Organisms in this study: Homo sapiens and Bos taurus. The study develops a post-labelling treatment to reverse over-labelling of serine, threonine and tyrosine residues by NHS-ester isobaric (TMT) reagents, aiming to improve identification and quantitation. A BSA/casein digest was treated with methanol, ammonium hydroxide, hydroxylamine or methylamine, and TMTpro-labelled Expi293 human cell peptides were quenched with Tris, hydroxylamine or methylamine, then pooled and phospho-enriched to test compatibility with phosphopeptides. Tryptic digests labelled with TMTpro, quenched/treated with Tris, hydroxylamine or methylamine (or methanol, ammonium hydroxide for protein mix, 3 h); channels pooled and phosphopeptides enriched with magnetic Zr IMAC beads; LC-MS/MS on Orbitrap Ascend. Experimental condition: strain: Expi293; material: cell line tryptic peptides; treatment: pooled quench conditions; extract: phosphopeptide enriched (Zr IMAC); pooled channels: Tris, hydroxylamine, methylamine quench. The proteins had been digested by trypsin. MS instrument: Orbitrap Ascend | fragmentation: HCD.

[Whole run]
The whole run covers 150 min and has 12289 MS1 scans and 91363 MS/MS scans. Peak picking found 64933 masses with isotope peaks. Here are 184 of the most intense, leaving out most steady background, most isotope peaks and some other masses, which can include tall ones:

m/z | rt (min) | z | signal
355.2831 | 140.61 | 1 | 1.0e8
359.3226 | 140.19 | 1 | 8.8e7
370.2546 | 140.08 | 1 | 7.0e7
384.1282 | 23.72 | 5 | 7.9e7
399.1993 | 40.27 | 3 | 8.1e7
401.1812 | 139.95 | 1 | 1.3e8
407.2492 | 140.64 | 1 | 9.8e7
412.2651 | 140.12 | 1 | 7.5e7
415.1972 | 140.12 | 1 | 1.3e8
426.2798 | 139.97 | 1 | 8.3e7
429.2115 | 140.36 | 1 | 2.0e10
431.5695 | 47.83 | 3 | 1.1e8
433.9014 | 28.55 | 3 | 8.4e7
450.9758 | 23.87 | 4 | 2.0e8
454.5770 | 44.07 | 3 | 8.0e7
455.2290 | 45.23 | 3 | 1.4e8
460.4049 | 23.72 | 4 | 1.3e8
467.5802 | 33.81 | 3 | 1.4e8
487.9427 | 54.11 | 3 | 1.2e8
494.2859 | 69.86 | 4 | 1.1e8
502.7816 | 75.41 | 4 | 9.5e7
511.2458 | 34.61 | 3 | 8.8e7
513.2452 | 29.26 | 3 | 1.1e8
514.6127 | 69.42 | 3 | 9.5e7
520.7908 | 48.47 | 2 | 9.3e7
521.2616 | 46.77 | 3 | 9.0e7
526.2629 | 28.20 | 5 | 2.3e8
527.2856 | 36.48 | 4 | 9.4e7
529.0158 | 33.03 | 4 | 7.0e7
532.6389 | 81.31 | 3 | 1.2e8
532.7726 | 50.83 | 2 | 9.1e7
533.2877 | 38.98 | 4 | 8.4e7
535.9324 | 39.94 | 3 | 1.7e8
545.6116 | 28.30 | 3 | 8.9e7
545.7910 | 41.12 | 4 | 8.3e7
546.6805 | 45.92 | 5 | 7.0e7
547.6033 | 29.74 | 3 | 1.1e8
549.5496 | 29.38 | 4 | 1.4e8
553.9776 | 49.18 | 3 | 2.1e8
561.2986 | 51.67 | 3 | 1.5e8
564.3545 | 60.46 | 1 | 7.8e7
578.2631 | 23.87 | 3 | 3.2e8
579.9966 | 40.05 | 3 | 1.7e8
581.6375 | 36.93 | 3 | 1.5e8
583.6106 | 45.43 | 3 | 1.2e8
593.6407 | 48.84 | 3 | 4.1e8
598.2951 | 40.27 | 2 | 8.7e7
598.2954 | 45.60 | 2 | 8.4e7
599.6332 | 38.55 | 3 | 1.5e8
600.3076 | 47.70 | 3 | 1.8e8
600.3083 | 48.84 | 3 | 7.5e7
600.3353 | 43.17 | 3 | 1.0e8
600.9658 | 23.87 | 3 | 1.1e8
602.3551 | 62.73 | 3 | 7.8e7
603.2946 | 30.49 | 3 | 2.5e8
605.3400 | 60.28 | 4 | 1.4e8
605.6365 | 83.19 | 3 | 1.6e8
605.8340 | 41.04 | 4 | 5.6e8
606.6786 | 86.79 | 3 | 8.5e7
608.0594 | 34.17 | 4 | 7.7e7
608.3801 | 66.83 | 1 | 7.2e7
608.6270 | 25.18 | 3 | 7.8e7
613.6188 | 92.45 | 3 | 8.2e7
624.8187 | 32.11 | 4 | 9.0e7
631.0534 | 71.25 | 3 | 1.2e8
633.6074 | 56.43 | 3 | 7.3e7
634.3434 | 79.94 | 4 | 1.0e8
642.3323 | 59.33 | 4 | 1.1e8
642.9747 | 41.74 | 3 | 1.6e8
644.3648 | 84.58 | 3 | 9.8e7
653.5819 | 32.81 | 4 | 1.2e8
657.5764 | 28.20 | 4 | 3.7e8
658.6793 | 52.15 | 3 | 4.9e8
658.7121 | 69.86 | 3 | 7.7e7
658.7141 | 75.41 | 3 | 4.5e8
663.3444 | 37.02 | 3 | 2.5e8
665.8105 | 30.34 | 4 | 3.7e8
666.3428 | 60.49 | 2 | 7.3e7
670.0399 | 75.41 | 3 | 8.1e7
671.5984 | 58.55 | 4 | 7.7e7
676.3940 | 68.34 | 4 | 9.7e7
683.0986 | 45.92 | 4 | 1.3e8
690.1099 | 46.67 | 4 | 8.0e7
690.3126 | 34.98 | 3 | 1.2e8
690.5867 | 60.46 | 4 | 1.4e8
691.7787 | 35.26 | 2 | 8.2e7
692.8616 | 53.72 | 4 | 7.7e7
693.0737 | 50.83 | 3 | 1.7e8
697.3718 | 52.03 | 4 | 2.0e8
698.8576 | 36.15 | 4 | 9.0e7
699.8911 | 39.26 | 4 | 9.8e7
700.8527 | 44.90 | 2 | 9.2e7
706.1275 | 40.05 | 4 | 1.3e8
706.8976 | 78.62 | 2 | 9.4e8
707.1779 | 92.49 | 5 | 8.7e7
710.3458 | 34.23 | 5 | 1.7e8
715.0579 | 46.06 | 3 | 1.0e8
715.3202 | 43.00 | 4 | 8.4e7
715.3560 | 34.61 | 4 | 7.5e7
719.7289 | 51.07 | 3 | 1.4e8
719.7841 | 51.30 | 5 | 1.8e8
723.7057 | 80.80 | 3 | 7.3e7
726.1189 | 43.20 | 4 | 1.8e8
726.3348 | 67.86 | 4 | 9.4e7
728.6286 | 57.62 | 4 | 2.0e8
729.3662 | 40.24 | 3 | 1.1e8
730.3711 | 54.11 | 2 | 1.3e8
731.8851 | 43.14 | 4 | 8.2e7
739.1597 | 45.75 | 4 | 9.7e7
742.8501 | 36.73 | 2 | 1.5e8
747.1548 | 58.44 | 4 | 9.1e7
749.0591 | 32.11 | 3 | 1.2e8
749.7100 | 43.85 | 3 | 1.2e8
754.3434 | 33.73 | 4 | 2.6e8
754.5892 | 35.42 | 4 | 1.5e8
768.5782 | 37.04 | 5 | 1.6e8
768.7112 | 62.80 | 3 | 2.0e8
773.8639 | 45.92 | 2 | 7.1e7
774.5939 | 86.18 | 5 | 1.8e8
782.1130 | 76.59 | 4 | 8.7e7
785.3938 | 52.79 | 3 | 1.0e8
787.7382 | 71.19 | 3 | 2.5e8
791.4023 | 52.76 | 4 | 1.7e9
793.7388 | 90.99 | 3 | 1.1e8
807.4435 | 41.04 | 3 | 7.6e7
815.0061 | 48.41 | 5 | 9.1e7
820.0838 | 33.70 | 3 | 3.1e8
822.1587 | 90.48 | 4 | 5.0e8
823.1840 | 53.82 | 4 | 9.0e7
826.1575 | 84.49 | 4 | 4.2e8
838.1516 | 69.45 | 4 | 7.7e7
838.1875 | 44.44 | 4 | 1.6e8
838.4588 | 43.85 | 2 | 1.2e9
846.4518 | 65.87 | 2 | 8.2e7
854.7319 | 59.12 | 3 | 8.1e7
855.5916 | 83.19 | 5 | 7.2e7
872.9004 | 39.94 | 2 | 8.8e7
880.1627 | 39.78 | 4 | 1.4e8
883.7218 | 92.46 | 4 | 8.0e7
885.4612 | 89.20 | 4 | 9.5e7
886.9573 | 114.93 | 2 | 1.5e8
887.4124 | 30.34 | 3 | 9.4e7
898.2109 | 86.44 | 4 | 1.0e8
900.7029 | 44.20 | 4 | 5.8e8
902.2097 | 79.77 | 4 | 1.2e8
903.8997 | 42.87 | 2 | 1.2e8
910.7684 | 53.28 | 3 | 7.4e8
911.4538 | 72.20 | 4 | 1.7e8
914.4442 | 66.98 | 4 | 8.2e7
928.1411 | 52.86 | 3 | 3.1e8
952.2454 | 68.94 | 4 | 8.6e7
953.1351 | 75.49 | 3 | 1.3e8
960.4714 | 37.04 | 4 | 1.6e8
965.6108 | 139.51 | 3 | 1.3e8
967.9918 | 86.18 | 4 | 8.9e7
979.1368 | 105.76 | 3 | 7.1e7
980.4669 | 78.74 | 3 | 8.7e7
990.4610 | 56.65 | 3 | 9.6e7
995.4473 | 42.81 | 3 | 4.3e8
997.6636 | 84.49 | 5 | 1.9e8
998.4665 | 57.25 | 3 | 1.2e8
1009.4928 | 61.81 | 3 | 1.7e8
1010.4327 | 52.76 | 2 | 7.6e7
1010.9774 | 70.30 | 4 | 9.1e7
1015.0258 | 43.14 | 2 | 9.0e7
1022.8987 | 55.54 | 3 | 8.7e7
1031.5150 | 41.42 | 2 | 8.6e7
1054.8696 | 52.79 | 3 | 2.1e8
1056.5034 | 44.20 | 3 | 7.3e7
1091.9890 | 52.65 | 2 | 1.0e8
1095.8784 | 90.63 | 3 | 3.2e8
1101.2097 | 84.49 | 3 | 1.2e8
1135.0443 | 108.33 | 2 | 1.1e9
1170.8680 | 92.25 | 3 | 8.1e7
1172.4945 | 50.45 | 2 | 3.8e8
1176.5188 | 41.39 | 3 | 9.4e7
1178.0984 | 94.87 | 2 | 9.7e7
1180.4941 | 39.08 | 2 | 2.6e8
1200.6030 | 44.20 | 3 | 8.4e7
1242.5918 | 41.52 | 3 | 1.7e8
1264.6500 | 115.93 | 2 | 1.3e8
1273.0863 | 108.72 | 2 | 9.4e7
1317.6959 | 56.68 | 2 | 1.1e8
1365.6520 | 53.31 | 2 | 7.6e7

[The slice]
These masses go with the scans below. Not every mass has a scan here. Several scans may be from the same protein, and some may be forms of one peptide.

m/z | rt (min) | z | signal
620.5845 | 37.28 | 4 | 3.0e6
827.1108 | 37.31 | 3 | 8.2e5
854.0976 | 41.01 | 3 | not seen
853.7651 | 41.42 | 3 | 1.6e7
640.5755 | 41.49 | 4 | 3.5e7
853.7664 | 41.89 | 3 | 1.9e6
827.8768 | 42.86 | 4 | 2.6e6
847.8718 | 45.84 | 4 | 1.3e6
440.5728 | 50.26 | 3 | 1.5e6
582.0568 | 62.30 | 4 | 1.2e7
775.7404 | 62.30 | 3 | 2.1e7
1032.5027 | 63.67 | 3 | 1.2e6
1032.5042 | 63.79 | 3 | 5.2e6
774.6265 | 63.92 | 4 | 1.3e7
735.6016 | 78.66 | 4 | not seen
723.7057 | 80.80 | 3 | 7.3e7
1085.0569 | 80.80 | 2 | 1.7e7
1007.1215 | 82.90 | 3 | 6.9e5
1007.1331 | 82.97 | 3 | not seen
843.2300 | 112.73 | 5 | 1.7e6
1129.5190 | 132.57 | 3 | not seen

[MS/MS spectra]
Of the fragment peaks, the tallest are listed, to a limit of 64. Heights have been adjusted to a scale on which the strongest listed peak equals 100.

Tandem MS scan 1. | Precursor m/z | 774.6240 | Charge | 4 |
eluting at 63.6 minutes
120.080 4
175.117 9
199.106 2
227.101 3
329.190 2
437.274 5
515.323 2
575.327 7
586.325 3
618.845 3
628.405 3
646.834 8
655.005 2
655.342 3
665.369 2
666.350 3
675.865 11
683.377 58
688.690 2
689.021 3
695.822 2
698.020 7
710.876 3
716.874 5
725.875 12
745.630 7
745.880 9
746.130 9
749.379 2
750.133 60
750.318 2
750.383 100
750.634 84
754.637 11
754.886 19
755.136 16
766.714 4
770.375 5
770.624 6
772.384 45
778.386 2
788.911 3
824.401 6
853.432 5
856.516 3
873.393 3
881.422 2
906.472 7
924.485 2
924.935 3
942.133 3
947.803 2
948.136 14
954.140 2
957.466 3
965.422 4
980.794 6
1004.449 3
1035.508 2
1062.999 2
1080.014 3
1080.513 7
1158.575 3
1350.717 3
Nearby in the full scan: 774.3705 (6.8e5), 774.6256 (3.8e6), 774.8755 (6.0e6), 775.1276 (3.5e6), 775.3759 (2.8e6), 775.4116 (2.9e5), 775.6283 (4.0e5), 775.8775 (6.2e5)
Suggested sequence: [TMTpro]-RALVEFESNPEETREPGS[Phospho]PPSVQR
Estimated probability: 98%
Source protein: Coiled-coil domain-containing protein 86 (CCDC86, Q9H6F5)
Interpreted peaks: p-H3PO4(4+) iso1 (750.38); p-H3PO4(4+) iso2 (750.63); p-H3PO4(4+) (750.13); y(6) (683.38); b(9)(2+) (675.87); y(1) (175.12); y(12)-H3PO4(2+) (646.83); b(7)(2+) (575.33); b(15)(3+) (698.02); y(9)-H3PO4 (906.47); p-NH3(4+) iso1 (770.62); y(15)-H3PO4(2+) (824.40); p-NH3(4+) (770.38); b(5)(2+) (437.27); b(12)(2+) (853.43); imm. F (120.08); y(17)-H3PO4(2+) (924.94); b(5)-NH3 (856.52); b(14)(3+) iso1 (655.34); b(9) (1350.72); b(3)-NH3 (628.41); b(8)(2+) (618.85); y(5) (586.33); y(6)-NH3 (666.35); b(11)(2+) (788.91); y(15)(2+) (873.39); y(9) (1004.45); b(17)(3+) (749.38); b(2)-NH3 (515.32); y(10)-H3PO4 (1035.51); y(16)-H3PO4(2+) (881.42); y(12)(2+) (695.82); b(14)(3+) (655.01); y(6)-H2O (665.37); y(19)-H3PO4(2+) (1063.00)

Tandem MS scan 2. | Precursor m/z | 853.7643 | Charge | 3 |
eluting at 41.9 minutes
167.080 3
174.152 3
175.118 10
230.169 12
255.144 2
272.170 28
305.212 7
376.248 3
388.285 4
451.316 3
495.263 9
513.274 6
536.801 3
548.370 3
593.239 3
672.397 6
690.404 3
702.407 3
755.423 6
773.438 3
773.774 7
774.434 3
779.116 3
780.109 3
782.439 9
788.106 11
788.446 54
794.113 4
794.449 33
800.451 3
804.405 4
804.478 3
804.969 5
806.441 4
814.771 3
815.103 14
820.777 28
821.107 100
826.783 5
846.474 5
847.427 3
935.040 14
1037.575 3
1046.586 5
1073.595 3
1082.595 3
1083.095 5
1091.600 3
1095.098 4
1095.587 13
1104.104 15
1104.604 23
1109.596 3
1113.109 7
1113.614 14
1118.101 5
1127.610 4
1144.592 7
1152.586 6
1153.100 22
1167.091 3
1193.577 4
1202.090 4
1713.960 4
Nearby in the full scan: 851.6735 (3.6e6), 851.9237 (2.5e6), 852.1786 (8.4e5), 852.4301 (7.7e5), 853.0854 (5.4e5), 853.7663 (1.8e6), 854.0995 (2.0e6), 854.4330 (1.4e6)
Suggested sequence: [TMTpro]-AGLGSPERPPK[TMTpro]TS[Phospho]PGS[Phospho]PR
Estimated probability: 80%
Next best: [TMTpro]-AGLGS[Phospho]PERPPK[TMTpro]TSPGS[Phospho]PR (confidence 5%)
Source protein: Coiled-coil domain-containing protein 86 (CCDC86, Q9H6F5)
Interpreted peaks (top candidate): p-H3PO4(3+) (821.11); y(2) (272.17); b(13)-H3PO4(2+) (935.04); y(1) (175.12); y(5)-H3PO4 (495.26); cleaved tag (305.21); b(5)-H2O (672.40); b(1) (376.25); b(8)(2+) (536.80); y(5) (593.24); b(5) (690.40); y(2)-NH3 (255.14)

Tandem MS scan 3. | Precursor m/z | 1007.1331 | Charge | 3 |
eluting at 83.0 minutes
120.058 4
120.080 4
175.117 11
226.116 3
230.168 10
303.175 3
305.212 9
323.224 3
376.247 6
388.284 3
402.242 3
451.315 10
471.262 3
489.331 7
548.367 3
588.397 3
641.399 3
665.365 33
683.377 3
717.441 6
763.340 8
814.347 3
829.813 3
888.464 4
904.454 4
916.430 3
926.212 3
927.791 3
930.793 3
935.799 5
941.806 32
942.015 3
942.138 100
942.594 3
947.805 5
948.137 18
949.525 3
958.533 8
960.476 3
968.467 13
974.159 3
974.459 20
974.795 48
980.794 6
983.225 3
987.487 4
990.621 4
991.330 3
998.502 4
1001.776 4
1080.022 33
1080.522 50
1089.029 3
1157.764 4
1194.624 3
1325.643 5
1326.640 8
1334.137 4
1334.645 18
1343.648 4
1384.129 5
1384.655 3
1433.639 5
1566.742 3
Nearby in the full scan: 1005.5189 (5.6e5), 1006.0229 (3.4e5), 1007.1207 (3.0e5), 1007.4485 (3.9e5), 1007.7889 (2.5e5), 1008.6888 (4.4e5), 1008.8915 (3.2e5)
Suggested sequence: [TMTpro]-ALVEFESNPEETREPGS[Phospho]PPS[Phospho]VQR
Estimated probability: 90%
Source protein: Coiled-coil domain-containing protein 86 (CCDC86, Q9H6F5)
Interpreted peaks: b(17)-H3PO4(2+) iso1 (1080.52); p-H3PO4(3+) iso1 (974.80); b(17)-H3PO4(2+) (1080.02); y(6)-H3PO4 (665.37); p-H3PO4(3+) (974.46); b(14)(2+) (968.47); y(1) (175.12); cleaved tag (305.21); y(6) (763.34); b(2) (489.33); b(1) (376.25); b(4) (717.44); imm. F (120.08); b(3) (588.40); b(8) (1194.62); y(4)-H3PO4 (471.26); y(2) (303.18); y(3) (402.24)

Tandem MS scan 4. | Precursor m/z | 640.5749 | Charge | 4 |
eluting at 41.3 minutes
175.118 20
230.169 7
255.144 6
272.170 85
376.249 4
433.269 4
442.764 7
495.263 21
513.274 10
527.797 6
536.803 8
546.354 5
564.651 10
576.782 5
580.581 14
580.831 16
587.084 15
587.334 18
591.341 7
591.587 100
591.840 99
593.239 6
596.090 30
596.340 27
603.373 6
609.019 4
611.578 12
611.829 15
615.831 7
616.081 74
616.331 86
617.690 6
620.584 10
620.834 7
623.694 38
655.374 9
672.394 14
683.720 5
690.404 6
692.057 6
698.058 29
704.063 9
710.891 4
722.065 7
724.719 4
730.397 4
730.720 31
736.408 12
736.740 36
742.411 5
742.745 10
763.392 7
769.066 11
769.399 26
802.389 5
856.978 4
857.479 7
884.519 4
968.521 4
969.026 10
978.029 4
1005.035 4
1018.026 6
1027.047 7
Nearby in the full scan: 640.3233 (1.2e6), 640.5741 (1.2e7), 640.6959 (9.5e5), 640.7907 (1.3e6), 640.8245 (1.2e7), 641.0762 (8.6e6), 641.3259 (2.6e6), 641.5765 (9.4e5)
Suggested sequence: [TMTpro]-AGLGS[Phospho]PERPPK[TMTpro]TSPGS[Phospho]PR
Estimated probability: 65%
Next best: [TMTpro]-AGLGSPERPPK[TMTpro]TS[Phospho]PGS[Phospho]PR (confidence 25%)
Source protein: Coiled-coil domain-containing protein 86 (CCDC86, Q9H6F5)
Interpreted peaks (top candidate): p-H3PO4(4+) iso1 (616.33); y(2) (272.17); p-H3PO4(4+) (616.08); y(5)-H3PO4 (495.26); y(1) (175.12); b(5)-H3PO4 (672.39); y(10)-H3PO4(2+) (655.37); b(8)-H3PO4(2+) (527.80); y(5) (593.24); y(2)-NH3 (255.14); b(4) (603.37); b(3) (546.35); b(8)(2+) (576.78); b(1) (376.25); b(2) (433.27)

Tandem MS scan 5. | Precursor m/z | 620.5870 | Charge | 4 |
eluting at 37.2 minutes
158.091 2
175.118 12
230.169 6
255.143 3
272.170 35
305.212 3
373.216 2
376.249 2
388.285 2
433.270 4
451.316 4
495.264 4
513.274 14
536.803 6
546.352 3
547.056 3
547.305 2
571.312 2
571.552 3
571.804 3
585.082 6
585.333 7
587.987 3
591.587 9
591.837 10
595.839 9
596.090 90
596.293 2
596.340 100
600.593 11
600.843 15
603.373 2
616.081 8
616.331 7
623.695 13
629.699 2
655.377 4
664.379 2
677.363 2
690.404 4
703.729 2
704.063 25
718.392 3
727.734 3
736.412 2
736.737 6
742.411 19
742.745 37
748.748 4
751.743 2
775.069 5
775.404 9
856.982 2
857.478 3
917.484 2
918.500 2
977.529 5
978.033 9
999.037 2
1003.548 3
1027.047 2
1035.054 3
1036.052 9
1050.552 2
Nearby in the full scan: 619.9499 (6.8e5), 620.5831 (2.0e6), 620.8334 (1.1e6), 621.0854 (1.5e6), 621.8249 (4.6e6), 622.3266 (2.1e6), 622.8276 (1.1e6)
Suggested sequence: [TMTpro]-AGLGSPERPPK[TMTpro]TS[Phospho]PGSPR
Estimated probability: 90%
Next best: [TMTpro]-AGLGSPERPPK[TMTpro]T[Phospho]SPGSPR (confidence 5%)
Source protein: Coiled-coil domain-containing protein 86 (CCDC86, Q9H6F5)
Interpreted peaks (top candidate): p-H3PO4(4+) iso1 (596.34); p-H3PO4(4+) (596.09); y(2) (272.17); y(5) (513.27); y(1) (175.12); p-H2O(4+) (616.08); p-NH3(4+) (616.33); b(9)(2+) (585.33); b(8)(2+) (536.80); b(5) (690.40); y(10)-H3PO4(2+) (655.38); b(2) (433.27); y(5)-H2O (495.26); y(17)-H3PO4(2+) (1003.55); cleaved tag (305.21); y(2)-NH3 (255.14); b(3) (546.35); b(4) (603.37); b(1) (376.25); y(15)-H3PO4(2+) (918.50); y(1)-NH3 (158.09)

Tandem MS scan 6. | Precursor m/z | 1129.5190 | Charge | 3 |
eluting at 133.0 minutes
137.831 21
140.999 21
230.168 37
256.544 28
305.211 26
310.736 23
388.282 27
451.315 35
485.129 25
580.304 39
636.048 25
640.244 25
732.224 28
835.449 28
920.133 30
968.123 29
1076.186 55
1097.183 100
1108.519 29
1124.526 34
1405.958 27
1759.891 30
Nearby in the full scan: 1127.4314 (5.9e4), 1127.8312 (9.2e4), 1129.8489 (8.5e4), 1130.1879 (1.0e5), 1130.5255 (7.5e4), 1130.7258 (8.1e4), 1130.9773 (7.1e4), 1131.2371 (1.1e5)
Suggested sequence: unassigned

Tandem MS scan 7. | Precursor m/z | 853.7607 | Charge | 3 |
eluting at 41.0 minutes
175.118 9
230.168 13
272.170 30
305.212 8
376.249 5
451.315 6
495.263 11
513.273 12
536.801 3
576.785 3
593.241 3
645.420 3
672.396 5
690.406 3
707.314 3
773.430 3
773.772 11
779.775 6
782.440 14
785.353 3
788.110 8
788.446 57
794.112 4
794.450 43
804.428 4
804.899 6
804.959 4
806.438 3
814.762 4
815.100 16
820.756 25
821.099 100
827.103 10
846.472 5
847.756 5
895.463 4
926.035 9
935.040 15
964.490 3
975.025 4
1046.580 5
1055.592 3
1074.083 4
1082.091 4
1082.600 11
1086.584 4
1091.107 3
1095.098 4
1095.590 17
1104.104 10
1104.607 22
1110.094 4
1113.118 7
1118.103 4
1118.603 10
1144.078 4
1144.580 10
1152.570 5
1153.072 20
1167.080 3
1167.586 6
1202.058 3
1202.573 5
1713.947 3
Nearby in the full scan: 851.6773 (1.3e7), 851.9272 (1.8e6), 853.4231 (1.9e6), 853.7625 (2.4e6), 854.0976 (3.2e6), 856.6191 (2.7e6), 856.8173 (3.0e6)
Relative to scan 5, this peptide measures about 79.94 Da heavier. The peaks in common include scan 5's b(1), y(1) and y(2). Moved by the same mass, divided by the ion's charge: scan 5's b(8)(2+) to 576.79.
Suggested sequence: [TMTpro]-AGLGS[Phospho]PERPPK[TMTpro]TSPGS[Phospho]PR
Estimated probability: 60%
Next best: [TMTpro]-AGLGS[Phospho]PERPPK[TMTpro]TS[Phospho]PGSPR (confidence 25%)
Source protein: Coiled-coil domain-containing protein 86 (CCDC86, Q9H6F5)
Interpreted peaks (top candidate): p-H3PO4(3+) (821.10); y(2) (272.17); b(13)-H3PO4(2+) (935.04); y(5)-H3PO4 (495.26); y(1) (175.12); cleaved tag (305.21); b(1) (376.25); b(5)-H3PO4 (672.40); p-H2O(3+) (847.76); b(8) (1152.57); y(13)-H3PO4(2+) (846.47); b(13)-H2O(2+) (975.03); y(13)(2+) (895.46); y(5) (593.24); b(8)(2+) (576.79)

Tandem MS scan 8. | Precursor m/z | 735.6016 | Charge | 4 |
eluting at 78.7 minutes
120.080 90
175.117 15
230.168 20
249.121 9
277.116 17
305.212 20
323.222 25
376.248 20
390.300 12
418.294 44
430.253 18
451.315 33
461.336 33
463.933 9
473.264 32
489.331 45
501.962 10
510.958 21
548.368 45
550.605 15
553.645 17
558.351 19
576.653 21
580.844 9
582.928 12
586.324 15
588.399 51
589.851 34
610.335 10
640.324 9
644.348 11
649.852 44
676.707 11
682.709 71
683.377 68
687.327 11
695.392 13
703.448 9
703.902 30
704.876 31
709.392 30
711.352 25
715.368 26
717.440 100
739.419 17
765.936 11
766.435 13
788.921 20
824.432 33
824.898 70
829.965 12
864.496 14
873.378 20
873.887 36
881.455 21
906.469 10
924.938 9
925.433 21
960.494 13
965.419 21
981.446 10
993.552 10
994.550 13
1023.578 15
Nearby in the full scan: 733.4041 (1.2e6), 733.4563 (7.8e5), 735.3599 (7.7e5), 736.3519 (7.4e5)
Compared with scan 3, the neutral mass is about 80.00 Da lighter. The peaks in common include that scan's b(1), b(2), b(3), b(4) and y(1).
Suggested sequence: [TMTpro]-ALVEFESNPEETREPGS[Phospho]PPSVQR
Estimated probability: 90%
Source protein: Coiled-coil domain-containing protein 86 (CCDC86, Q9H6F5)
Interpreted peaks: b(4) (717.44); imm. F (120.08); y(6) (683.38); b(3) (588.40); b(2) (489.33); a(2) (461.34); y(13)-H3PO4(2+) (711.35); y(17)-NH3(2+) (965.42); b(1) (376.25); cleaved tag (305.21); y(1) (175.12); y(5) (586.32); b(6) (993.55); y(9)-H3PO4 (906.47); y(17)-H3PO4(2+) (924.94)

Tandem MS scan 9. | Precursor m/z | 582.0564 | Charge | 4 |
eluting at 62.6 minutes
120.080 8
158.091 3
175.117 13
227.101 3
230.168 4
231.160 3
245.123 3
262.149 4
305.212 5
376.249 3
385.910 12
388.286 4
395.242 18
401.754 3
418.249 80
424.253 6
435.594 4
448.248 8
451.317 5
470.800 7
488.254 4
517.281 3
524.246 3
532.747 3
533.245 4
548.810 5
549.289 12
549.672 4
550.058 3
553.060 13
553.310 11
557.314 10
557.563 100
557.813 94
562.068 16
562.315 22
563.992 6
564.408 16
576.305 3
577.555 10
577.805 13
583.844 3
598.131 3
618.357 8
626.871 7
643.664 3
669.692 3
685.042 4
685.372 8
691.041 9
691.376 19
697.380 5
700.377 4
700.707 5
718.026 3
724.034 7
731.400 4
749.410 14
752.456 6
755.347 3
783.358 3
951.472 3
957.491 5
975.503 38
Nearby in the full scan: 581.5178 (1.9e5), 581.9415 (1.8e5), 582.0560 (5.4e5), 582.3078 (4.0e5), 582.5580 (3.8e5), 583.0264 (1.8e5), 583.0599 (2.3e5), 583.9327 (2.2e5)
Suggested sequence: [TMTpro]-RLGGLRPES[Phospho]PESLTSVSR
Estimated probability: 90%
Source protein: Coiled-coil domain-containing protein 86 (CCDC86, Q9H6F5)
Interpreted peaks: p-H3PO4(4+) (557.56); p-H3PO4(4+) iso1 (557.81); y(9) (975.50); b(8)(3+) (395.24); y(7) (749.41); y(1) (175.12); p-NH3(4+) (577.81); y(5) (549.29); p-H2O(4+) (577.56); y(4) (448.25); b(6)-NH3(2+) (470.80); b(9)-H3PO4(2+) (626.87); cleaved tag (305.21); y(9)-H2O (957.49); y(9)(2+) (488.25); y(7)-H2O (731.40); y(2) (262.15); y(2)-NH3 (245.12); y(1)-NH3 (158.09); b(1)(2+) (231.16); b(8)-NH3(2+) (583.84)

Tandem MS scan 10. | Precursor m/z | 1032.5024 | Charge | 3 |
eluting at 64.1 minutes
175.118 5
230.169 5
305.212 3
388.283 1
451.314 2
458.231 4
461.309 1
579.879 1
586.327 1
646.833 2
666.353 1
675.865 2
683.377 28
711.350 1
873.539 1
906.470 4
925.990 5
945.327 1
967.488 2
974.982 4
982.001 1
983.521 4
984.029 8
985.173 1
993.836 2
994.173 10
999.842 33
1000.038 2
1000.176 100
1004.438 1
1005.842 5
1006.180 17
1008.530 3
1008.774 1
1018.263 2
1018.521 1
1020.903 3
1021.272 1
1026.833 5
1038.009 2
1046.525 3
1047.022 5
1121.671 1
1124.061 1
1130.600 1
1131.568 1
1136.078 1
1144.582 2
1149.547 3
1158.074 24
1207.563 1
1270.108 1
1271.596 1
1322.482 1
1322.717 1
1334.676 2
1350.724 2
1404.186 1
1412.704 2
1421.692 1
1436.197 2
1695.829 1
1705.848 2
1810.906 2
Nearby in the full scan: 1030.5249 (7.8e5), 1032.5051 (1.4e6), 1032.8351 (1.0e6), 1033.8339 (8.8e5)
The same neutral mass as scan 1, at another charge. Shared peaks include that scan's b(9), b(9)(2+), y(1), y(5), y(6) and y(9).
Suggested sequence: [TMTpro]-RALVEFESNPEETREPGS[Phospho]PPSVQR
Estimated probability: 90%
Source protein: Coiled-coil domain-containing protein 86 (CCDC86, Q9H6F5)
Interpreted peaks: p-H3PO4(3+) iso1 (1000.18); p-H3PO4(3+) (999.84); y(6) (683.38); b(18)-H3PO4(2+) (1158.07); b(15)(2+) iso1 (1047.02); y(1) (175.12); p-NH3(3+) (1026.83); y(9)-H3PO4 (906.47); b(15)(2+) (1046.53); cleaved tag (305.21); b(9) (1350.72); b(12) (1705.85); y(12)-H3PO4(2+) (646.83); b(15)-NH3(2+) (1038.01); b(9)(2+) (675.87); b(14)(2+) (982.00); y(6)-NH3 (666.35); y(5) (586.33); b(5) (873.54); y(13)-H3PO4 (1421.69); y(13)-H3PO4(2+) (711.35); b(1) (461.31); y(9) (1004.44); y(11)-H2O (1271.60); a(9) (1322.72)

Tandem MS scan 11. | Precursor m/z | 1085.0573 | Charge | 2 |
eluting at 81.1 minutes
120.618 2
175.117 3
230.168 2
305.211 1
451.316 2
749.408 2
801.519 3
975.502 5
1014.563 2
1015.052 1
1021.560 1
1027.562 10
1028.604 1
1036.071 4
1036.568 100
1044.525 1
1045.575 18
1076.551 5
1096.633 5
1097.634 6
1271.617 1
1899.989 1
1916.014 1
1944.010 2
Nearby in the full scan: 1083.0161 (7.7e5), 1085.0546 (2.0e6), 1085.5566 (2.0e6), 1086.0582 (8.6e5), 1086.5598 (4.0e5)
Relative to scan 9, this peptide measures about 156.10 Da lighter. Shared peaks include that scan's y(1), y(7) and y(9).
Suggested sequence: [TMTpro]-LGGLRPES[Phospho]PESLTSVSR
Estimated probability: 90%
Source protein: Coiled-coil domain-containing protein 86 (CCDC86, Q9H6F5)
Interpreted peaks: b(8)-H3PO4 iso1 (1097.63); y(9) (975.50); b(8)-H3PO4 (1096.63); p-NH3(2+) (1076.55); p-H3PO4(2+) (1036.07); b(5) (801.52); y(1) (175.12); y(7) (749.41); y(10)-H3PO4 (1044.53)

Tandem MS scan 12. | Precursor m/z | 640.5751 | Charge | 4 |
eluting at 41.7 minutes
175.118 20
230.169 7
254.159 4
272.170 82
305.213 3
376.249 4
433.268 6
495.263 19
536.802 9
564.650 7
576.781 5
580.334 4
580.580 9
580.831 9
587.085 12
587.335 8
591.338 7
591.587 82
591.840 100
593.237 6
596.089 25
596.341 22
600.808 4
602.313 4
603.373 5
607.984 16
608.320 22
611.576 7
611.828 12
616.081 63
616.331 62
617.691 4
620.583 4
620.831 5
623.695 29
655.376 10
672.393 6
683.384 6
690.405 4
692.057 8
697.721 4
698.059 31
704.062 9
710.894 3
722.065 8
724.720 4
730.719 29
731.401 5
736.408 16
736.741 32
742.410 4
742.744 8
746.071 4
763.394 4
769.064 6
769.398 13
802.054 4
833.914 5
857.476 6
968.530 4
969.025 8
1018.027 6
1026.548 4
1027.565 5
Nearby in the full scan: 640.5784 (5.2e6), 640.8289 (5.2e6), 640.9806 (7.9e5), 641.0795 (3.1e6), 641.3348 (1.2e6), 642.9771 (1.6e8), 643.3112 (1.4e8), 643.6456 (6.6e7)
Against scan 5, this peptide measures about 79.95 Da heavier. Recurring here: that scan's b(1), b(2), b(4), b(5), b(8)(2+), y(1) and y(2). Shifted by that mass: that scan's y(5) to 593.24.
Suggested sequence: [TMTpro]-AGLGSPERPPK[TMTpro]TS[Phospho]PGS[Phospho]PR
Estimated probability: 50%
Next best: [TMTpro]-AGLGS[Phospho]PERPPK[TMTpro]TSPGS[Phospho]PR (confidence 30%); [TMTpro]-AGLGSPERPPK[TMTpro]T[Phospho]SPGS[Phospho]PR (confidence 5%)
Source protein: Coiled-coil domain-containing protein 86 (CCDC86, Q9H6F5)
Interpreted peaks (top candidate): y(2) (272.17); p-H3PO4(4+) (616.08); p-H3PO4(4+) iso1 (616.33); y(1) (175.12); y(5)-H3PO4 (495.26); b(8)(2+) (536.80); y(5) (593.24); b(5)-H2O (672.39); b(2) (433.27); b(4) (603.37); y(2)-H2O (254.16); b(1) (376.25); b(5) (690.41); cleaved tag (305.21)

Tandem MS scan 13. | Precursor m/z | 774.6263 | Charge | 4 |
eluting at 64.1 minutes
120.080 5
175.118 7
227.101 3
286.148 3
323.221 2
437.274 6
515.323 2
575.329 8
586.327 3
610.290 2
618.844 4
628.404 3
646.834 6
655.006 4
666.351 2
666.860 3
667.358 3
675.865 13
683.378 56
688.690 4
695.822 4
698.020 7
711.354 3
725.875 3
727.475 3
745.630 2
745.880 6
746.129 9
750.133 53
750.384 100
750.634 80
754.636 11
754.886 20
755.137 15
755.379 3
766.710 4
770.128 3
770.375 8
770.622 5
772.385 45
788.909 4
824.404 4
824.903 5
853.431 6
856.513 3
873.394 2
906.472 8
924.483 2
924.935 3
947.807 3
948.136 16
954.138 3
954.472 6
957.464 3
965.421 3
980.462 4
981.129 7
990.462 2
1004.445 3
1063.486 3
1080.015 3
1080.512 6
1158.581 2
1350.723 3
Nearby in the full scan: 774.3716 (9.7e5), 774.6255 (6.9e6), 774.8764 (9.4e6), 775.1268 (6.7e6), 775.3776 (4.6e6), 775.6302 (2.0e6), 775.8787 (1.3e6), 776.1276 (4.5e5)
The same precursor as scan 1 and at about the same time. Recurring here: scan 1's b(14)(3+), b(15)(3+), y(1), y(5), y(6), y(9), y(12)(2+) and y(15)(2+).
Suggested sequence: [TMTpro]-RALVEFESNPEETREPGS[Phospho]PPSVQR
Estimated probability: 98%
Source protein: Coiled-coil domain-containing protein 86 (CCDC86, Q9H6F5)
Interpreted peaks: p-H3PO4(4+) iso1 (750.38); p-H3PO4(4+) iso2 (750.63); y(6) (683.38); p-H3PO4(4+) (750.13); b(9)(2+) (675.87); y(9)-H3PO4 (906.47); p-NH3(4+) (770.38); b(7)(2+) (575.33); y(1) (175.12); b(15)(3+) (698.02); b(12)(2+) (853.43); y(12)-H3PO4(2+) (646.83); b(5)(2+) (437.27); y(15)-H3PO4(2+) iso1 (824.90); p-NH3(4+) iso1 (770.62); imm. F (120.08); y(15)-H3PO4(2+) (824.40); b(8)(2+) (618.84); b(14)(3+) (655.01); b(11)(2+) (788.91); y(12)(2+) (695.82); y(17)-NH3(2+) (965.42); b(5)-NH3 (856.51); b(9) (1350.72); p-H2O(4+) (770.13); y(17)-H3PO4(2+) (924.94); y(9) (1004.45); b(3)-NH3 (628.40); y(5) (586.33); b(9)-NH3(2+) (667.36); b(9)-H2O(2+) (666.86); b(4)-NH3 (727.48); y(2)-NH3 (286.15); y(13)-H3PO4(2+) (711.35); y(6)-NH3 (666.35); b(2)-NH3 (515.32); y(15)(2+) (873.39); b(3)(2+) (323.22)

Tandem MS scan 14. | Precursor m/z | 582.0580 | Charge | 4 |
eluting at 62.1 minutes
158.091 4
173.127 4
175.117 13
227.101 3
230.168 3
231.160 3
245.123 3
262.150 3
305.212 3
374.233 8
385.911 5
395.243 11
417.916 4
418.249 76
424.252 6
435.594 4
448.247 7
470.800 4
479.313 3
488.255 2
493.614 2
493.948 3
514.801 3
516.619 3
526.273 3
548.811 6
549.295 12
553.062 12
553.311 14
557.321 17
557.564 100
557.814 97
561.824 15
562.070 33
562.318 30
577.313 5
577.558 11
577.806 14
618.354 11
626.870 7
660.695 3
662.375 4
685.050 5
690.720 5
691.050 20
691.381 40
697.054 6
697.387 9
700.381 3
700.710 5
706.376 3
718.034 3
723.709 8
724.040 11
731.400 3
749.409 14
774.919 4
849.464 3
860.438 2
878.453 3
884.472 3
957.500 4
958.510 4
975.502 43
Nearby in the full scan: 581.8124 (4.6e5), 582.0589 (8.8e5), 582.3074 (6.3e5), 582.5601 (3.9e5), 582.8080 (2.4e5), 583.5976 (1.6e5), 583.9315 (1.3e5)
The same precursor as scan 9 and at about the same time. The peaks in common include scan 9's b(8)(3+), y(1), y(2), y(4), y(5), y(7), y(9) and y(9)(2+).
Suggested sequence: [TMTpro]-RLGGLRPES[Phospho]PESLTSVSR
Estimated probability: 99%
Source protein: Coiled-coil domain-containing protein 86 (CCDC86, Q9H6F5)
Interpreted peaks: p-H3PO4(4+) (557.56); p-H3PO4(4+) iso1 (557.81); y(9) (975.50); y(7) (749.41); p-NH3(4+) (577.81); y(1) (175.12); y(5) (549.30); b(8)(3+) (395.24); p-H2O(4+) (577.56); y(4) (448.25); b(9)-H3PO4(2+) (626.87); y(6) (662.38); y(9)-H2O iso1 (958.51); y(1)-NH3 (158.09); y(9)-H2O (957.50); b(6)-NH3(2+) (470.80); y(7)-H2O (731.40); cleaved tag (305.21); y(2)-NH3 (245.12); b(1)(2+) (231.16); y(2) (262.15); b(6)(2+) (479.31); b(11)(3+) (526.27); y(8) (878.45); y(9)(2+) (488.26); y(8)-H2O (860.44)

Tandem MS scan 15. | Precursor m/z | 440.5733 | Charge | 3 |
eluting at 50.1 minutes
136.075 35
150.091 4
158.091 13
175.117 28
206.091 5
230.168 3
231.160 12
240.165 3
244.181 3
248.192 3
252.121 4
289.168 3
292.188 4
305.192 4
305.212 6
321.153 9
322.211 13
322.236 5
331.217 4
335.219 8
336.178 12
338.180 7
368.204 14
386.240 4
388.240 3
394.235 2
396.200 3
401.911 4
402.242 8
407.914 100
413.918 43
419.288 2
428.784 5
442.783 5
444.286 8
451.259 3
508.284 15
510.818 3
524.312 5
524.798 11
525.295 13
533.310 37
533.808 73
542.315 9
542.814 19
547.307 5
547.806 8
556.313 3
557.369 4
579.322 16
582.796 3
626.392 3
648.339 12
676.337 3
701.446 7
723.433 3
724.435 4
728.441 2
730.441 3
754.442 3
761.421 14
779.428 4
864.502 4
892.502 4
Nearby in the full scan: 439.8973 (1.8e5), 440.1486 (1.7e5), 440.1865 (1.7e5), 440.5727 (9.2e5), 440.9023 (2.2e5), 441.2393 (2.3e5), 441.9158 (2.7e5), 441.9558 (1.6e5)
Suggested sequence: [TMTpro]-RLS[Phospho]AGLYR
Estimated probability: 99%
Source protein: NGFI-A-binding protein 1 (NAB1, Q13506)
Interpreted peaks: p-H3PO4(3+) (407.91); imm. Y (136.08); y(1) (175.12); y(5) (579.32); y(4) (508.28); y(7)-H3PO4 (761.42); y(1)-NH3 (158.09); b(3)-H3PO4(2+) (322.21); b(1)(2+) (231.16); y(6)-H3PO4 (648.34); y(2)-NH3 (321.15); y(2) (338.18); cleaved tag (305.21); b(6)-H3PO4(2+) (442.78); b(7)-H3PO4(2+) (524.31); b(2)-NH3 (557.37); b(5)-H3PO4(2+) (386.24); y(3) (451.26)

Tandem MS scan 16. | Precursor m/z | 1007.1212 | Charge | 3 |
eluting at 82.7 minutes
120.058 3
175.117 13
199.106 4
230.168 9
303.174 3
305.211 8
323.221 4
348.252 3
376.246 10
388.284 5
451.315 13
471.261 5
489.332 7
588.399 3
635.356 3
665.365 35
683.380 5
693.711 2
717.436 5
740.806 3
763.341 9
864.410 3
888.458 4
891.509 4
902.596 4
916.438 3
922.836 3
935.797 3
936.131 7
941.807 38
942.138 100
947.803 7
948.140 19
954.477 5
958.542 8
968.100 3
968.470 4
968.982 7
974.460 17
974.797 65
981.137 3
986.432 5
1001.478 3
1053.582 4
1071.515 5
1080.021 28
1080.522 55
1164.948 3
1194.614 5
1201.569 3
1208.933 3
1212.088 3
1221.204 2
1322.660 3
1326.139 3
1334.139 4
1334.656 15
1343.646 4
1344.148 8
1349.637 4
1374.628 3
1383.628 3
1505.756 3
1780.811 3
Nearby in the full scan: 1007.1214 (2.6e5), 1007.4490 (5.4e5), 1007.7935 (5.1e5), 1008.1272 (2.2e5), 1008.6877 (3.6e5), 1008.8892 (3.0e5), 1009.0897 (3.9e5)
The same precursor as scan 3 and at about the same time. Recurring here: scan 3's b(2), b(3), b(4), b(8), b(14)(2+), y(1), y(2) and y(6).
Suggested sequence: [TMTpro]-ALVEFESNPEETREPGS[Phospho]PPS[Phospho]VQR
Estimated probability: 90%
Source protein: Coiled-coil domain-containing protein 86 (CCDC86, Q9H6F5)
Interpreted peaks: b(17)-H3PO4(2+) iso1 (1080.52); y(6)-H3PO4 (665.37); b(17)-H3PO4(2+) (1080.02); p-H3PO4(3+) (974.46); y(1) (175.12); b(1) (376.25); y(6) (763.34); cleaved tag (305.21); b(2) (489.33); y(4)-H3PO4 (471.26); b(8) (1194.61); b(4) (717.44); y(9)-H3PO4 (986.43); b(14)(2+) (968.47); a(1) (348.25); b(3) (588.40); y(2) (303.17)

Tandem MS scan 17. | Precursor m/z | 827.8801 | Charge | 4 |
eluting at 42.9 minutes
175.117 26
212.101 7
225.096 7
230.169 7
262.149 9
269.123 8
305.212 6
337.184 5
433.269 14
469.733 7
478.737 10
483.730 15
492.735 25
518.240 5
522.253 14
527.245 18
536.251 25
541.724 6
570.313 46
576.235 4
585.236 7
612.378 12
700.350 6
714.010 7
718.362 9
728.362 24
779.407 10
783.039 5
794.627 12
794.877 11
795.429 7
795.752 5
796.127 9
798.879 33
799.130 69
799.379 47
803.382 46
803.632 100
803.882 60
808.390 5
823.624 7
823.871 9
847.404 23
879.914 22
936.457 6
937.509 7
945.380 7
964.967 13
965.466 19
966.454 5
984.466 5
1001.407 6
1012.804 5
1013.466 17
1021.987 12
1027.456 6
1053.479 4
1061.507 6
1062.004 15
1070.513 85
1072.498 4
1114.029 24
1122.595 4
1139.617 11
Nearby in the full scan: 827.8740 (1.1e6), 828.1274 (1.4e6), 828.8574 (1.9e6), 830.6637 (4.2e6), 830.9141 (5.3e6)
Suggested sequence: [TMTpro]-QS[Phospho]SEEHSPNGLTSDNSDGQGERPLNLR
Estimated probability: 60%
Next best: [TMTpro]-QSS[Phospho]EEHSPNGLTSDNSDGQGERPLNLR (confidence 35%)
Source protein: NGFI-A-binding protein 1 (NAB1, Q13506)
Interpreted peaks (top candidate): p-H3PO4(4+) iso1 (803.63); y(20)(2+) (1070.51); p-H3PO4(4+) iso2 (803.88); p-H3PO4(4+) (803.38); y(10)(2+) (570.31); y(1) (175.12); b(7)-H3PO4(2+) (536.25); b(6)-H3PO4(2+) (492.74); y(13)(2+) (728.36); y(21)(2+) (1114.03); b(5)-H3PO4 (847.40); y(16)(2+) (879.91); y(18)(2+) iso1 (965.47); y(19)-NH3(2+) (1013.47); y(20)-NH3(2+) (1062.00); b(1) (433.27); y(18)(2+) (964.97); y(5) (612.38); y(19)(2+) (1021.99); y(10) (1139.62); p-NH3(4+) iso1 (823.87); b(4)-H3PO4 (718.36); internal-PNG (269.12); y(20)(3+) (714.01); b(5) (945.38); y(8)-NH3 (937.51); p-NH3(4+) (823.62); internal-HS (225.10); internal-PN (212.10); b(7)(2+) (585.24); y(17)(2+) (936.46); cleaved tag (305.21); y(20)-H2O(2+) (1061.51); b(6)(2+) (541.72); b(6)-H3PO4 (984.47); y(10)-NH3 (1122.60); b(7)-H2O(2+) (576.24)

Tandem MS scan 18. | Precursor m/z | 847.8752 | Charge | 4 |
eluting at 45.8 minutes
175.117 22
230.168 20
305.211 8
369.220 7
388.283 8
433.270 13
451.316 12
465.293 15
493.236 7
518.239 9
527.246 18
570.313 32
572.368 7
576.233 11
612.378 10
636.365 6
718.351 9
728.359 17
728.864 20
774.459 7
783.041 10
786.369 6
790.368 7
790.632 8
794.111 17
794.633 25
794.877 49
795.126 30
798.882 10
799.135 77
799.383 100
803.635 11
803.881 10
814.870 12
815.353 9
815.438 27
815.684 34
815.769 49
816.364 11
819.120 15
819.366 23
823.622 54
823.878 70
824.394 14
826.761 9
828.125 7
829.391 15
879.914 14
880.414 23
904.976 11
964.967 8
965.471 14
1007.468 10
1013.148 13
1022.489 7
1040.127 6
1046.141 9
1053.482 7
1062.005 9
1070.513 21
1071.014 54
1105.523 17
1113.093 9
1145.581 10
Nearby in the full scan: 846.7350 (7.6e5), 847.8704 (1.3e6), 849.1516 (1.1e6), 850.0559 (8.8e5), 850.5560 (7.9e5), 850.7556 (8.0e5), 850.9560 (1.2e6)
Suggested sequence: [TMTpro]-QS[Phospho]SEEHS[Phospho]PNGLTSDNSDGQGERPLNLR
Estimated probability: 50%
Next best: [TMTpro]-QSS[Phospho]EEHS[Phospho]PNGLTSDNSDGQGERPLNLR (confidence 30%); [TMTpro]-QS[Phospho]S[Phospho]EEHSPNGLTSDNSDGQGERPLNLR (confidence 10%)
Source protein: NGFI-A-binding protein 1 (NAB1, Q13506)
Interpreted peaks (top candidate): y(10)(2+) (570.31); y(16)(2+) iso1 (880.41); y(1) (175.12); y(20)(2+) (1070.51); y(13)(2+) iso1 (728.86); y(13)(2+) (728.36); y(15)(2+) (829.39); y(16)(2+) (879.91); y(18)(2+) iso1 (965.47); b(1) (433.27); b(7)-H3PO4(2+) (576.23); y(5) (612.38); y(20)-NH3(2+) (1062.01); cleaved tag (305.21); y(18)(2+) (964.97)

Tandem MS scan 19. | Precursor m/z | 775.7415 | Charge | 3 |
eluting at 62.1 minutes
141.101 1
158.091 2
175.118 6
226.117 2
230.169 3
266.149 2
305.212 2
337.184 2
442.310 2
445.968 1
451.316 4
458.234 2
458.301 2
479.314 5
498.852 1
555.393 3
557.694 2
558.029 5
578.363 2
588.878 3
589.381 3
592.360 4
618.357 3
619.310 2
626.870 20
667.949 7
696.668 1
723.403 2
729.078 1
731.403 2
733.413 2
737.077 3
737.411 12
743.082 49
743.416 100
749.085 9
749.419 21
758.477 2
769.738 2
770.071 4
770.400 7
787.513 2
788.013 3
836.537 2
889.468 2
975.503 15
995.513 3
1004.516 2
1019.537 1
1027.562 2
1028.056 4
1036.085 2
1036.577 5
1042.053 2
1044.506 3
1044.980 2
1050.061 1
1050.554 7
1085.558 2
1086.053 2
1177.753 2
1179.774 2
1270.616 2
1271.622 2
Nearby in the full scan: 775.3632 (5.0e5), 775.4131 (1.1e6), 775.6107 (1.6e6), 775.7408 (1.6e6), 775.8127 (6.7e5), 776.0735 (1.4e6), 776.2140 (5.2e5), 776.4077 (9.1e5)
Same neutral mass as scan 14, in a different charge state and at about the same time. Recurring here: that scan's b(6)(2+), y(1) and y(9).
Suggested sequence: [TMTpro]-RLGGLRPES[Phospho]PESLTSVSR
Estimated probability: 90%
Source protein: Coiled-coil domain-containing protein 86 (CCDC86, Q9H6F5)
Interpreted peaks: p-H3PO4(3+) iso1 (743.42); p-H3PO4(3+) (743.08); b(9)-H3PO4(2+) (626.87); y(9) (975.50); y(14)-H3PO4(2+) (770.40); y(1) (175.12); b(6)(2+) (479.31); p-NH3(3+) (770.07); b(8)(2+) (592.36); y(5)-H2O(2+) (266.15); y(12)-H3PO4 iso1 (1271.62); p-H2O(3+) (769.74); cleaved tag (305.21); y(12)-H3PO4 (1270.62); y(7)-H2O (731.40); y(1)-NH3 (158.09)

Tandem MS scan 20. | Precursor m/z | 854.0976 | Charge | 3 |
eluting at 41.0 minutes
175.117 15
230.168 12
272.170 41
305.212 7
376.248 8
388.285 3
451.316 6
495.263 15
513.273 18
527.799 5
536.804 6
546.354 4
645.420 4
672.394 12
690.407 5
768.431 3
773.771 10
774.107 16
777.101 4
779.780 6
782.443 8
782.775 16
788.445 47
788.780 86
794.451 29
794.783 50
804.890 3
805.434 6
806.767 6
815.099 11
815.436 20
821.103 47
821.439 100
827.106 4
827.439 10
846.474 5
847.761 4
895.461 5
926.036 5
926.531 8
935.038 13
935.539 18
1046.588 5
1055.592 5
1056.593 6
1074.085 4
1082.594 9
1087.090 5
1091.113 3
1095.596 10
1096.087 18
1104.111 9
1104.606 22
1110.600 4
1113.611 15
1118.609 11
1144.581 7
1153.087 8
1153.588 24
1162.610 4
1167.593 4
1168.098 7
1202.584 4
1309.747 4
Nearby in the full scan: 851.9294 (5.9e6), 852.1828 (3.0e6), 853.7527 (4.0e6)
Suggested sequence: [TMTpro]-AGLGS[Phospho]PERPPK[TMTpro]TSPGS[Phospho]PR at M+1
Estimated probability: 50%
Next best: [TMTpro]-AGLGS[Phospho]PERPPK[TMTpro]TS[Phospho]PGSPR at M+1 (confidence 30%)
Source protein: Coiled-coil domain-containing protein 86 (CCDC86, Q9H6F5), if the peptide is right
Interpreted peaks (top candidate): p-H3PO4(3+) iso1 (821.44); p-H3PO4(3+) (821.10); y(2) (272.17); b(13)-H3PO4(2+) iso1 (935.54); y(1) (175.12); y(5)-H3PO4 (495.26); b(13)-H3PO4(2+) (935.04); b(5)-H3PO4 (672.39); b(1) (376.25); cleaved tag (305.21); y(13)-H3PO4(2+) (846.47); b(8)-H3PO4(2+) (527.80); y(13)(2+) (895.46); p-H2O(3+) (847.76); b(3) (546.35); y(10)-H3PO4 (1309.75)

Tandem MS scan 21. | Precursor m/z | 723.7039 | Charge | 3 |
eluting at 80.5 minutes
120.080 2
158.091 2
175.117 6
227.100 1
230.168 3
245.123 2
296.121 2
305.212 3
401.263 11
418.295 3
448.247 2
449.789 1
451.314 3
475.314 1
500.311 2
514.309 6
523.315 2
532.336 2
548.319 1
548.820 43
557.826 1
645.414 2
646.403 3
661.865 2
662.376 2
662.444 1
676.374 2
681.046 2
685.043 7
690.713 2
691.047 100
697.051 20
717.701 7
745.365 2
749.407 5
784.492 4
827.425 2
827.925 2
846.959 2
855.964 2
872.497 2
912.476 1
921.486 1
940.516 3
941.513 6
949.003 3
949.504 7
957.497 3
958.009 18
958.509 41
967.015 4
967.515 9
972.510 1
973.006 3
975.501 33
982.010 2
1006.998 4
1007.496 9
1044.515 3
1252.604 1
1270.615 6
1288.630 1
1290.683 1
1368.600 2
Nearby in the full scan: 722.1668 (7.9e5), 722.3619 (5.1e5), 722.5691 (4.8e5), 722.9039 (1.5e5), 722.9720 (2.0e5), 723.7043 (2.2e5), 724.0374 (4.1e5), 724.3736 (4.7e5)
Same neutral mass as scan 11, at another charge. The peaks in common include that scan's y(1), y(7) and y(9).
Suggested sequence: [TMTpro]-LGGLRPES[Phospho]PESLTSVSR
Estimated probability: 99%
Source protein: Coiled-coil domain-containing protein 86 (CCDC86, Q9H6F5)
Interpreted peaks: p-H3PO4(3+) (691.05); b(8)-H3PO4(2+) (548.82); y(9) (975.50); b(5)(2+) (401.26); p-H2O(3+) (717.70); y(1) (175.12); b(7)(2+) (514.31); y(12)-H3PO4 (1270.62); y(7) (749.41); b(5)-NH3 (784.49); y(10)-H3PO4 (1044.52); b(1) (418.30); cleaved tag (305.21); y(9)-H2O (957.50); b(16)-H3PO4(2+) (949.00); b(3) (532.34); y(6) (662.38); b(4) (645.41); y(1)-NH3 (158.09); y(12) (1368.60); y(16)-H3PO4(2+) iso1 (827.93); b(10)-H3PO4(2+) (661.87); b(14)-H3PO4(2+) (855.96); y(4) (448.25); y(16)-H3PO4(2+) (827.43); y(2)-NH3 (245.12); b(11)-H2O(2+) (745.37); b(2) (475.31); internal-PE (227.10); b(6)(2+) (449.79)

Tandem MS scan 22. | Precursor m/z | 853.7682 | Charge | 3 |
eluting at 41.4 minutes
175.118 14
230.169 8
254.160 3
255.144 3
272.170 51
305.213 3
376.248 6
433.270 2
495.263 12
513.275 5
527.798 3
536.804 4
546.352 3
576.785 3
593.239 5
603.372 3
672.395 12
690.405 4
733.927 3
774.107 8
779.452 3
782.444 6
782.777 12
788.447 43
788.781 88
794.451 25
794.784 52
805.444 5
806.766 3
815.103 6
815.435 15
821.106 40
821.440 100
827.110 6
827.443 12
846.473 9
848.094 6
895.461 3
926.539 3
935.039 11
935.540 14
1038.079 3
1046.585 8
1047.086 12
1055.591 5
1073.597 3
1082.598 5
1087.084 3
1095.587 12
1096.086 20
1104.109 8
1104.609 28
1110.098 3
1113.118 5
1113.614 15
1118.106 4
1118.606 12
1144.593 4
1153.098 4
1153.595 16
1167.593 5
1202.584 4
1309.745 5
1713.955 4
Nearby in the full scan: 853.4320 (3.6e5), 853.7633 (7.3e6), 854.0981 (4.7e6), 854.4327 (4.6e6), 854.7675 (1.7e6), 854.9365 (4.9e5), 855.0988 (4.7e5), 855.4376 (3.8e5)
Against scan 5, this peptide measures about 79.96 Da heavier. Shared peaks include that scan's b(1), b(2), b(3), b(4), y(1) and y(2). Shifted by that mass, divided by the ion's charge: that scan's b(8)(2+) to 576.79, y(5) to 593.24.
Suggested sequence: [TMTpro]-AGLGS[Phospho]PERPPK[TMTpro]TSPGS[Phospho]PR
Estimated probability: 95%
Source protein: Coiled-coil domain-containing protein 86 (CCDC86, Q9H6F5)
Interpreted peaks: p-H3PO4(3+) iso1 (821.44); y(2) (272.17); p-H3PO4(3+) (821.11); y(1) (175.12); b(13)-H3PO4(2+) iso1 (935.54); b(5)-H3PO4 (672.40); y(5)-H3PO4 (495.26); b(13)-H3PO4(2+) (935.04); y(13)-H3PO4(2+) (846.47); b(1) (376.25); p-NH3(3+) (848.09); y(5) (593.24); y(10)-H3PO4 (1309.75); b(8)-H3PO4(2+) (527.80); b(3) (546.35); y(2)-NH3 (255.14); cleaved tag (305.21); b(4) (603.37); b(8)(2+) (576.79); y(2)-H2O (254.16); y(13)(2+) (895.46); b(2) (433.27)

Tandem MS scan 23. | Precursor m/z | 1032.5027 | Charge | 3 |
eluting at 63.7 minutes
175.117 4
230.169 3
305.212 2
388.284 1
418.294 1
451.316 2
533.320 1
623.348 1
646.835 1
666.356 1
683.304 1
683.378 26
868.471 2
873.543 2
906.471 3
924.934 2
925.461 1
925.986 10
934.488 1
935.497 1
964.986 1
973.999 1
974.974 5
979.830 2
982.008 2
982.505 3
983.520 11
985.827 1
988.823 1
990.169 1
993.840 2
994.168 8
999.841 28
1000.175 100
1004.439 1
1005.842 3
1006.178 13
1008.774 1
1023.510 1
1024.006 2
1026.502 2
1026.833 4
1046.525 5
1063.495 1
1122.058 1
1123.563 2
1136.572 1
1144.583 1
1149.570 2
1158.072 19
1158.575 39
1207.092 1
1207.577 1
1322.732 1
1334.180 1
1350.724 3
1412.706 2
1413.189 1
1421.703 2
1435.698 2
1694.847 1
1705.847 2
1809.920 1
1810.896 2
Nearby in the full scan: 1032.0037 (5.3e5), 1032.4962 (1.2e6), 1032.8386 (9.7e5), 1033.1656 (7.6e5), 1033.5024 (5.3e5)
Same precursor as scan 10 and at about the same time. Shared peaks include scan 10's b(5), b(9), b(12), b(14)(2+), b(15)(2+), y(1), y(6) and y(9).
Suggested sequence: [TMTpro]-RALVEFESNPEETREPGS[Phospho]PPSVQR
Estimated probability: 90%
Source protein: Coiled-coil domain-containing protein 86 (CCDC86, Q9H6F5)
Interpreted peaks: b(18)-H3PO4(2+) iso1 (1158.58); p-H3PO4(3+) (999.84); y(6) (683.38); b(18)-H3PO4(2+) (1158.07); b(15)(2+) (1046.53); p-NH3(3+) (1026.83); y(1) (175.12); y(9)-H3PO4 (906.47); b(14)(2+) iso1 (982.51); b(9) (1350.72); y(13)-H3PO4 (1421.70); b(12) (1705.85); b(17)(2+) (1123.56); p-H2O(3+) (1026.50); y(17)-H3PO4(2+) (924.93); cleaved tag (305.21); b(14)(2+) (982.01); b(5) (873.54); y(12)-H3PO4(2+) (646.84); y(9) (1004.44); a(9) (1322.73); y(6)-NH3 (666.36)

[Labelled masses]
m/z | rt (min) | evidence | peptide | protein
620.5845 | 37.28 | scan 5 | [TMTpro]-AGLGSPERPPK[TMTpro]TS[Phospho]PGSPR (site uncertain) | CCDC86
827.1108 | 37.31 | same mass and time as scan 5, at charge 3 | [TMTpro]-AGLGSPERPPK[TMTpro]TS[Phospho]PGSPR (site uncertain) | CCDC86
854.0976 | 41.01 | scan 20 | [TMTpro]-AGLGS[Phospho]PERPPK[TMTpro]TSPGS[Phospho]PR at M+1 (uncertain) | CCDC86, if the peptide is right
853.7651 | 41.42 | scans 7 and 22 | [TMTpro]-AGLGS[Phospho]PERPPK[TMTpro]TSPGS[Phospho]PR | CCDC86
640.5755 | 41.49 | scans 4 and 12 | [TMTpro]-AGLGS[Phospho]PERPPK[TMTpro]TSPGS[Phospho]PR (site uncertain) | CCDC86
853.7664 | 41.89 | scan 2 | [TMTpro]-AGLGSPERPPK[TMTpro]TS[Phospho]PGS[Phospho]PR (site uncertain) | CCDC86
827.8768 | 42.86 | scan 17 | [TMTpro]-QS[Phospho]SEEHSPNGLTSDNSDGQGERPLNLR (site uncertain) | NAB1
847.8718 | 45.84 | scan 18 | [TMTpro]-QS[Phospho]SEEHS[Phospho]PNGLTSDNSDGQGERPLNLR (site uncertain) | NAB1
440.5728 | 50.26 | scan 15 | [TMTpro]-RLS[Phospho]AGLYR | NAB1
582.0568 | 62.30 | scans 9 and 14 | [TMTpro]-RLGGLRPES[Phospho]PESLTSVSR | CCDC86
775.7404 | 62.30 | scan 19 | [TMTpro]-RLGGLRPES[Phospho]PESLTSVSR | CCDC86
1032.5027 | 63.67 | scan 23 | [TMTpro]-RALVEFESNPEETREPGS[Phospho]PPSVQR | CCDC86
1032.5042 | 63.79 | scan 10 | [TMTpro]-RALVEFESNPEETREPGS[Phospho]PPSVQR | CCDC86
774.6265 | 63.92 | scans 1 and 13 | [TMTpro]-RALVEFESNPEETREPGS[Phospho]PPSVQR | CCDC86
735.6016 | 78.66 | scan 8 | [TMTpro]-ALVEFESNPEETREPGS[Phospho]PPSVQR | CCDC86
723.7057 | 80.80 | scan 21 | [TMTpro]-LGGLRPES[Phospho]PESLTSVSR | CCDC86
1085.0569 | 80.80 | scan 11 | [TMTpro]-LGGLRPES[Phospho]PESLTSVSR | CCDC86
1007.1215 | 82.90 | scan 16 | [TMTpro]-ALVEFESNPEETREPGS[Phospho]PPS[Phospho]VQR | CCDC86
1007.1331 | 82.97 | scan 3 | [TMTpro]-ALVEFESNPEETREPGS[Phospho]PPS[Phospho]VQR | CCDC86
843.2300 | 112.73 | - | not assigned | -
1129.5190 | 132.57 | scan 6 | not assigned | -

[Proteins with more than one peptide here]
- Scans 1, 2, 3, 4, 5, 7, 8, 9, 10, 11, 12, 13, 14, 16, 19, 21, 22 and 23: 5 peptides of Coiled-coil domain-containing protein 86 (CCDC86, Q9H6F5). These scans cover residues 10-27 and 30-71 of its 360 residues. Scan 20 may belong here too.
- Scans 15, 17 and 18: 2 peptides of NGFI-A-binding protein 1 (NAB1, Q13506). These scans cover residues 393-427 of its 487 residues.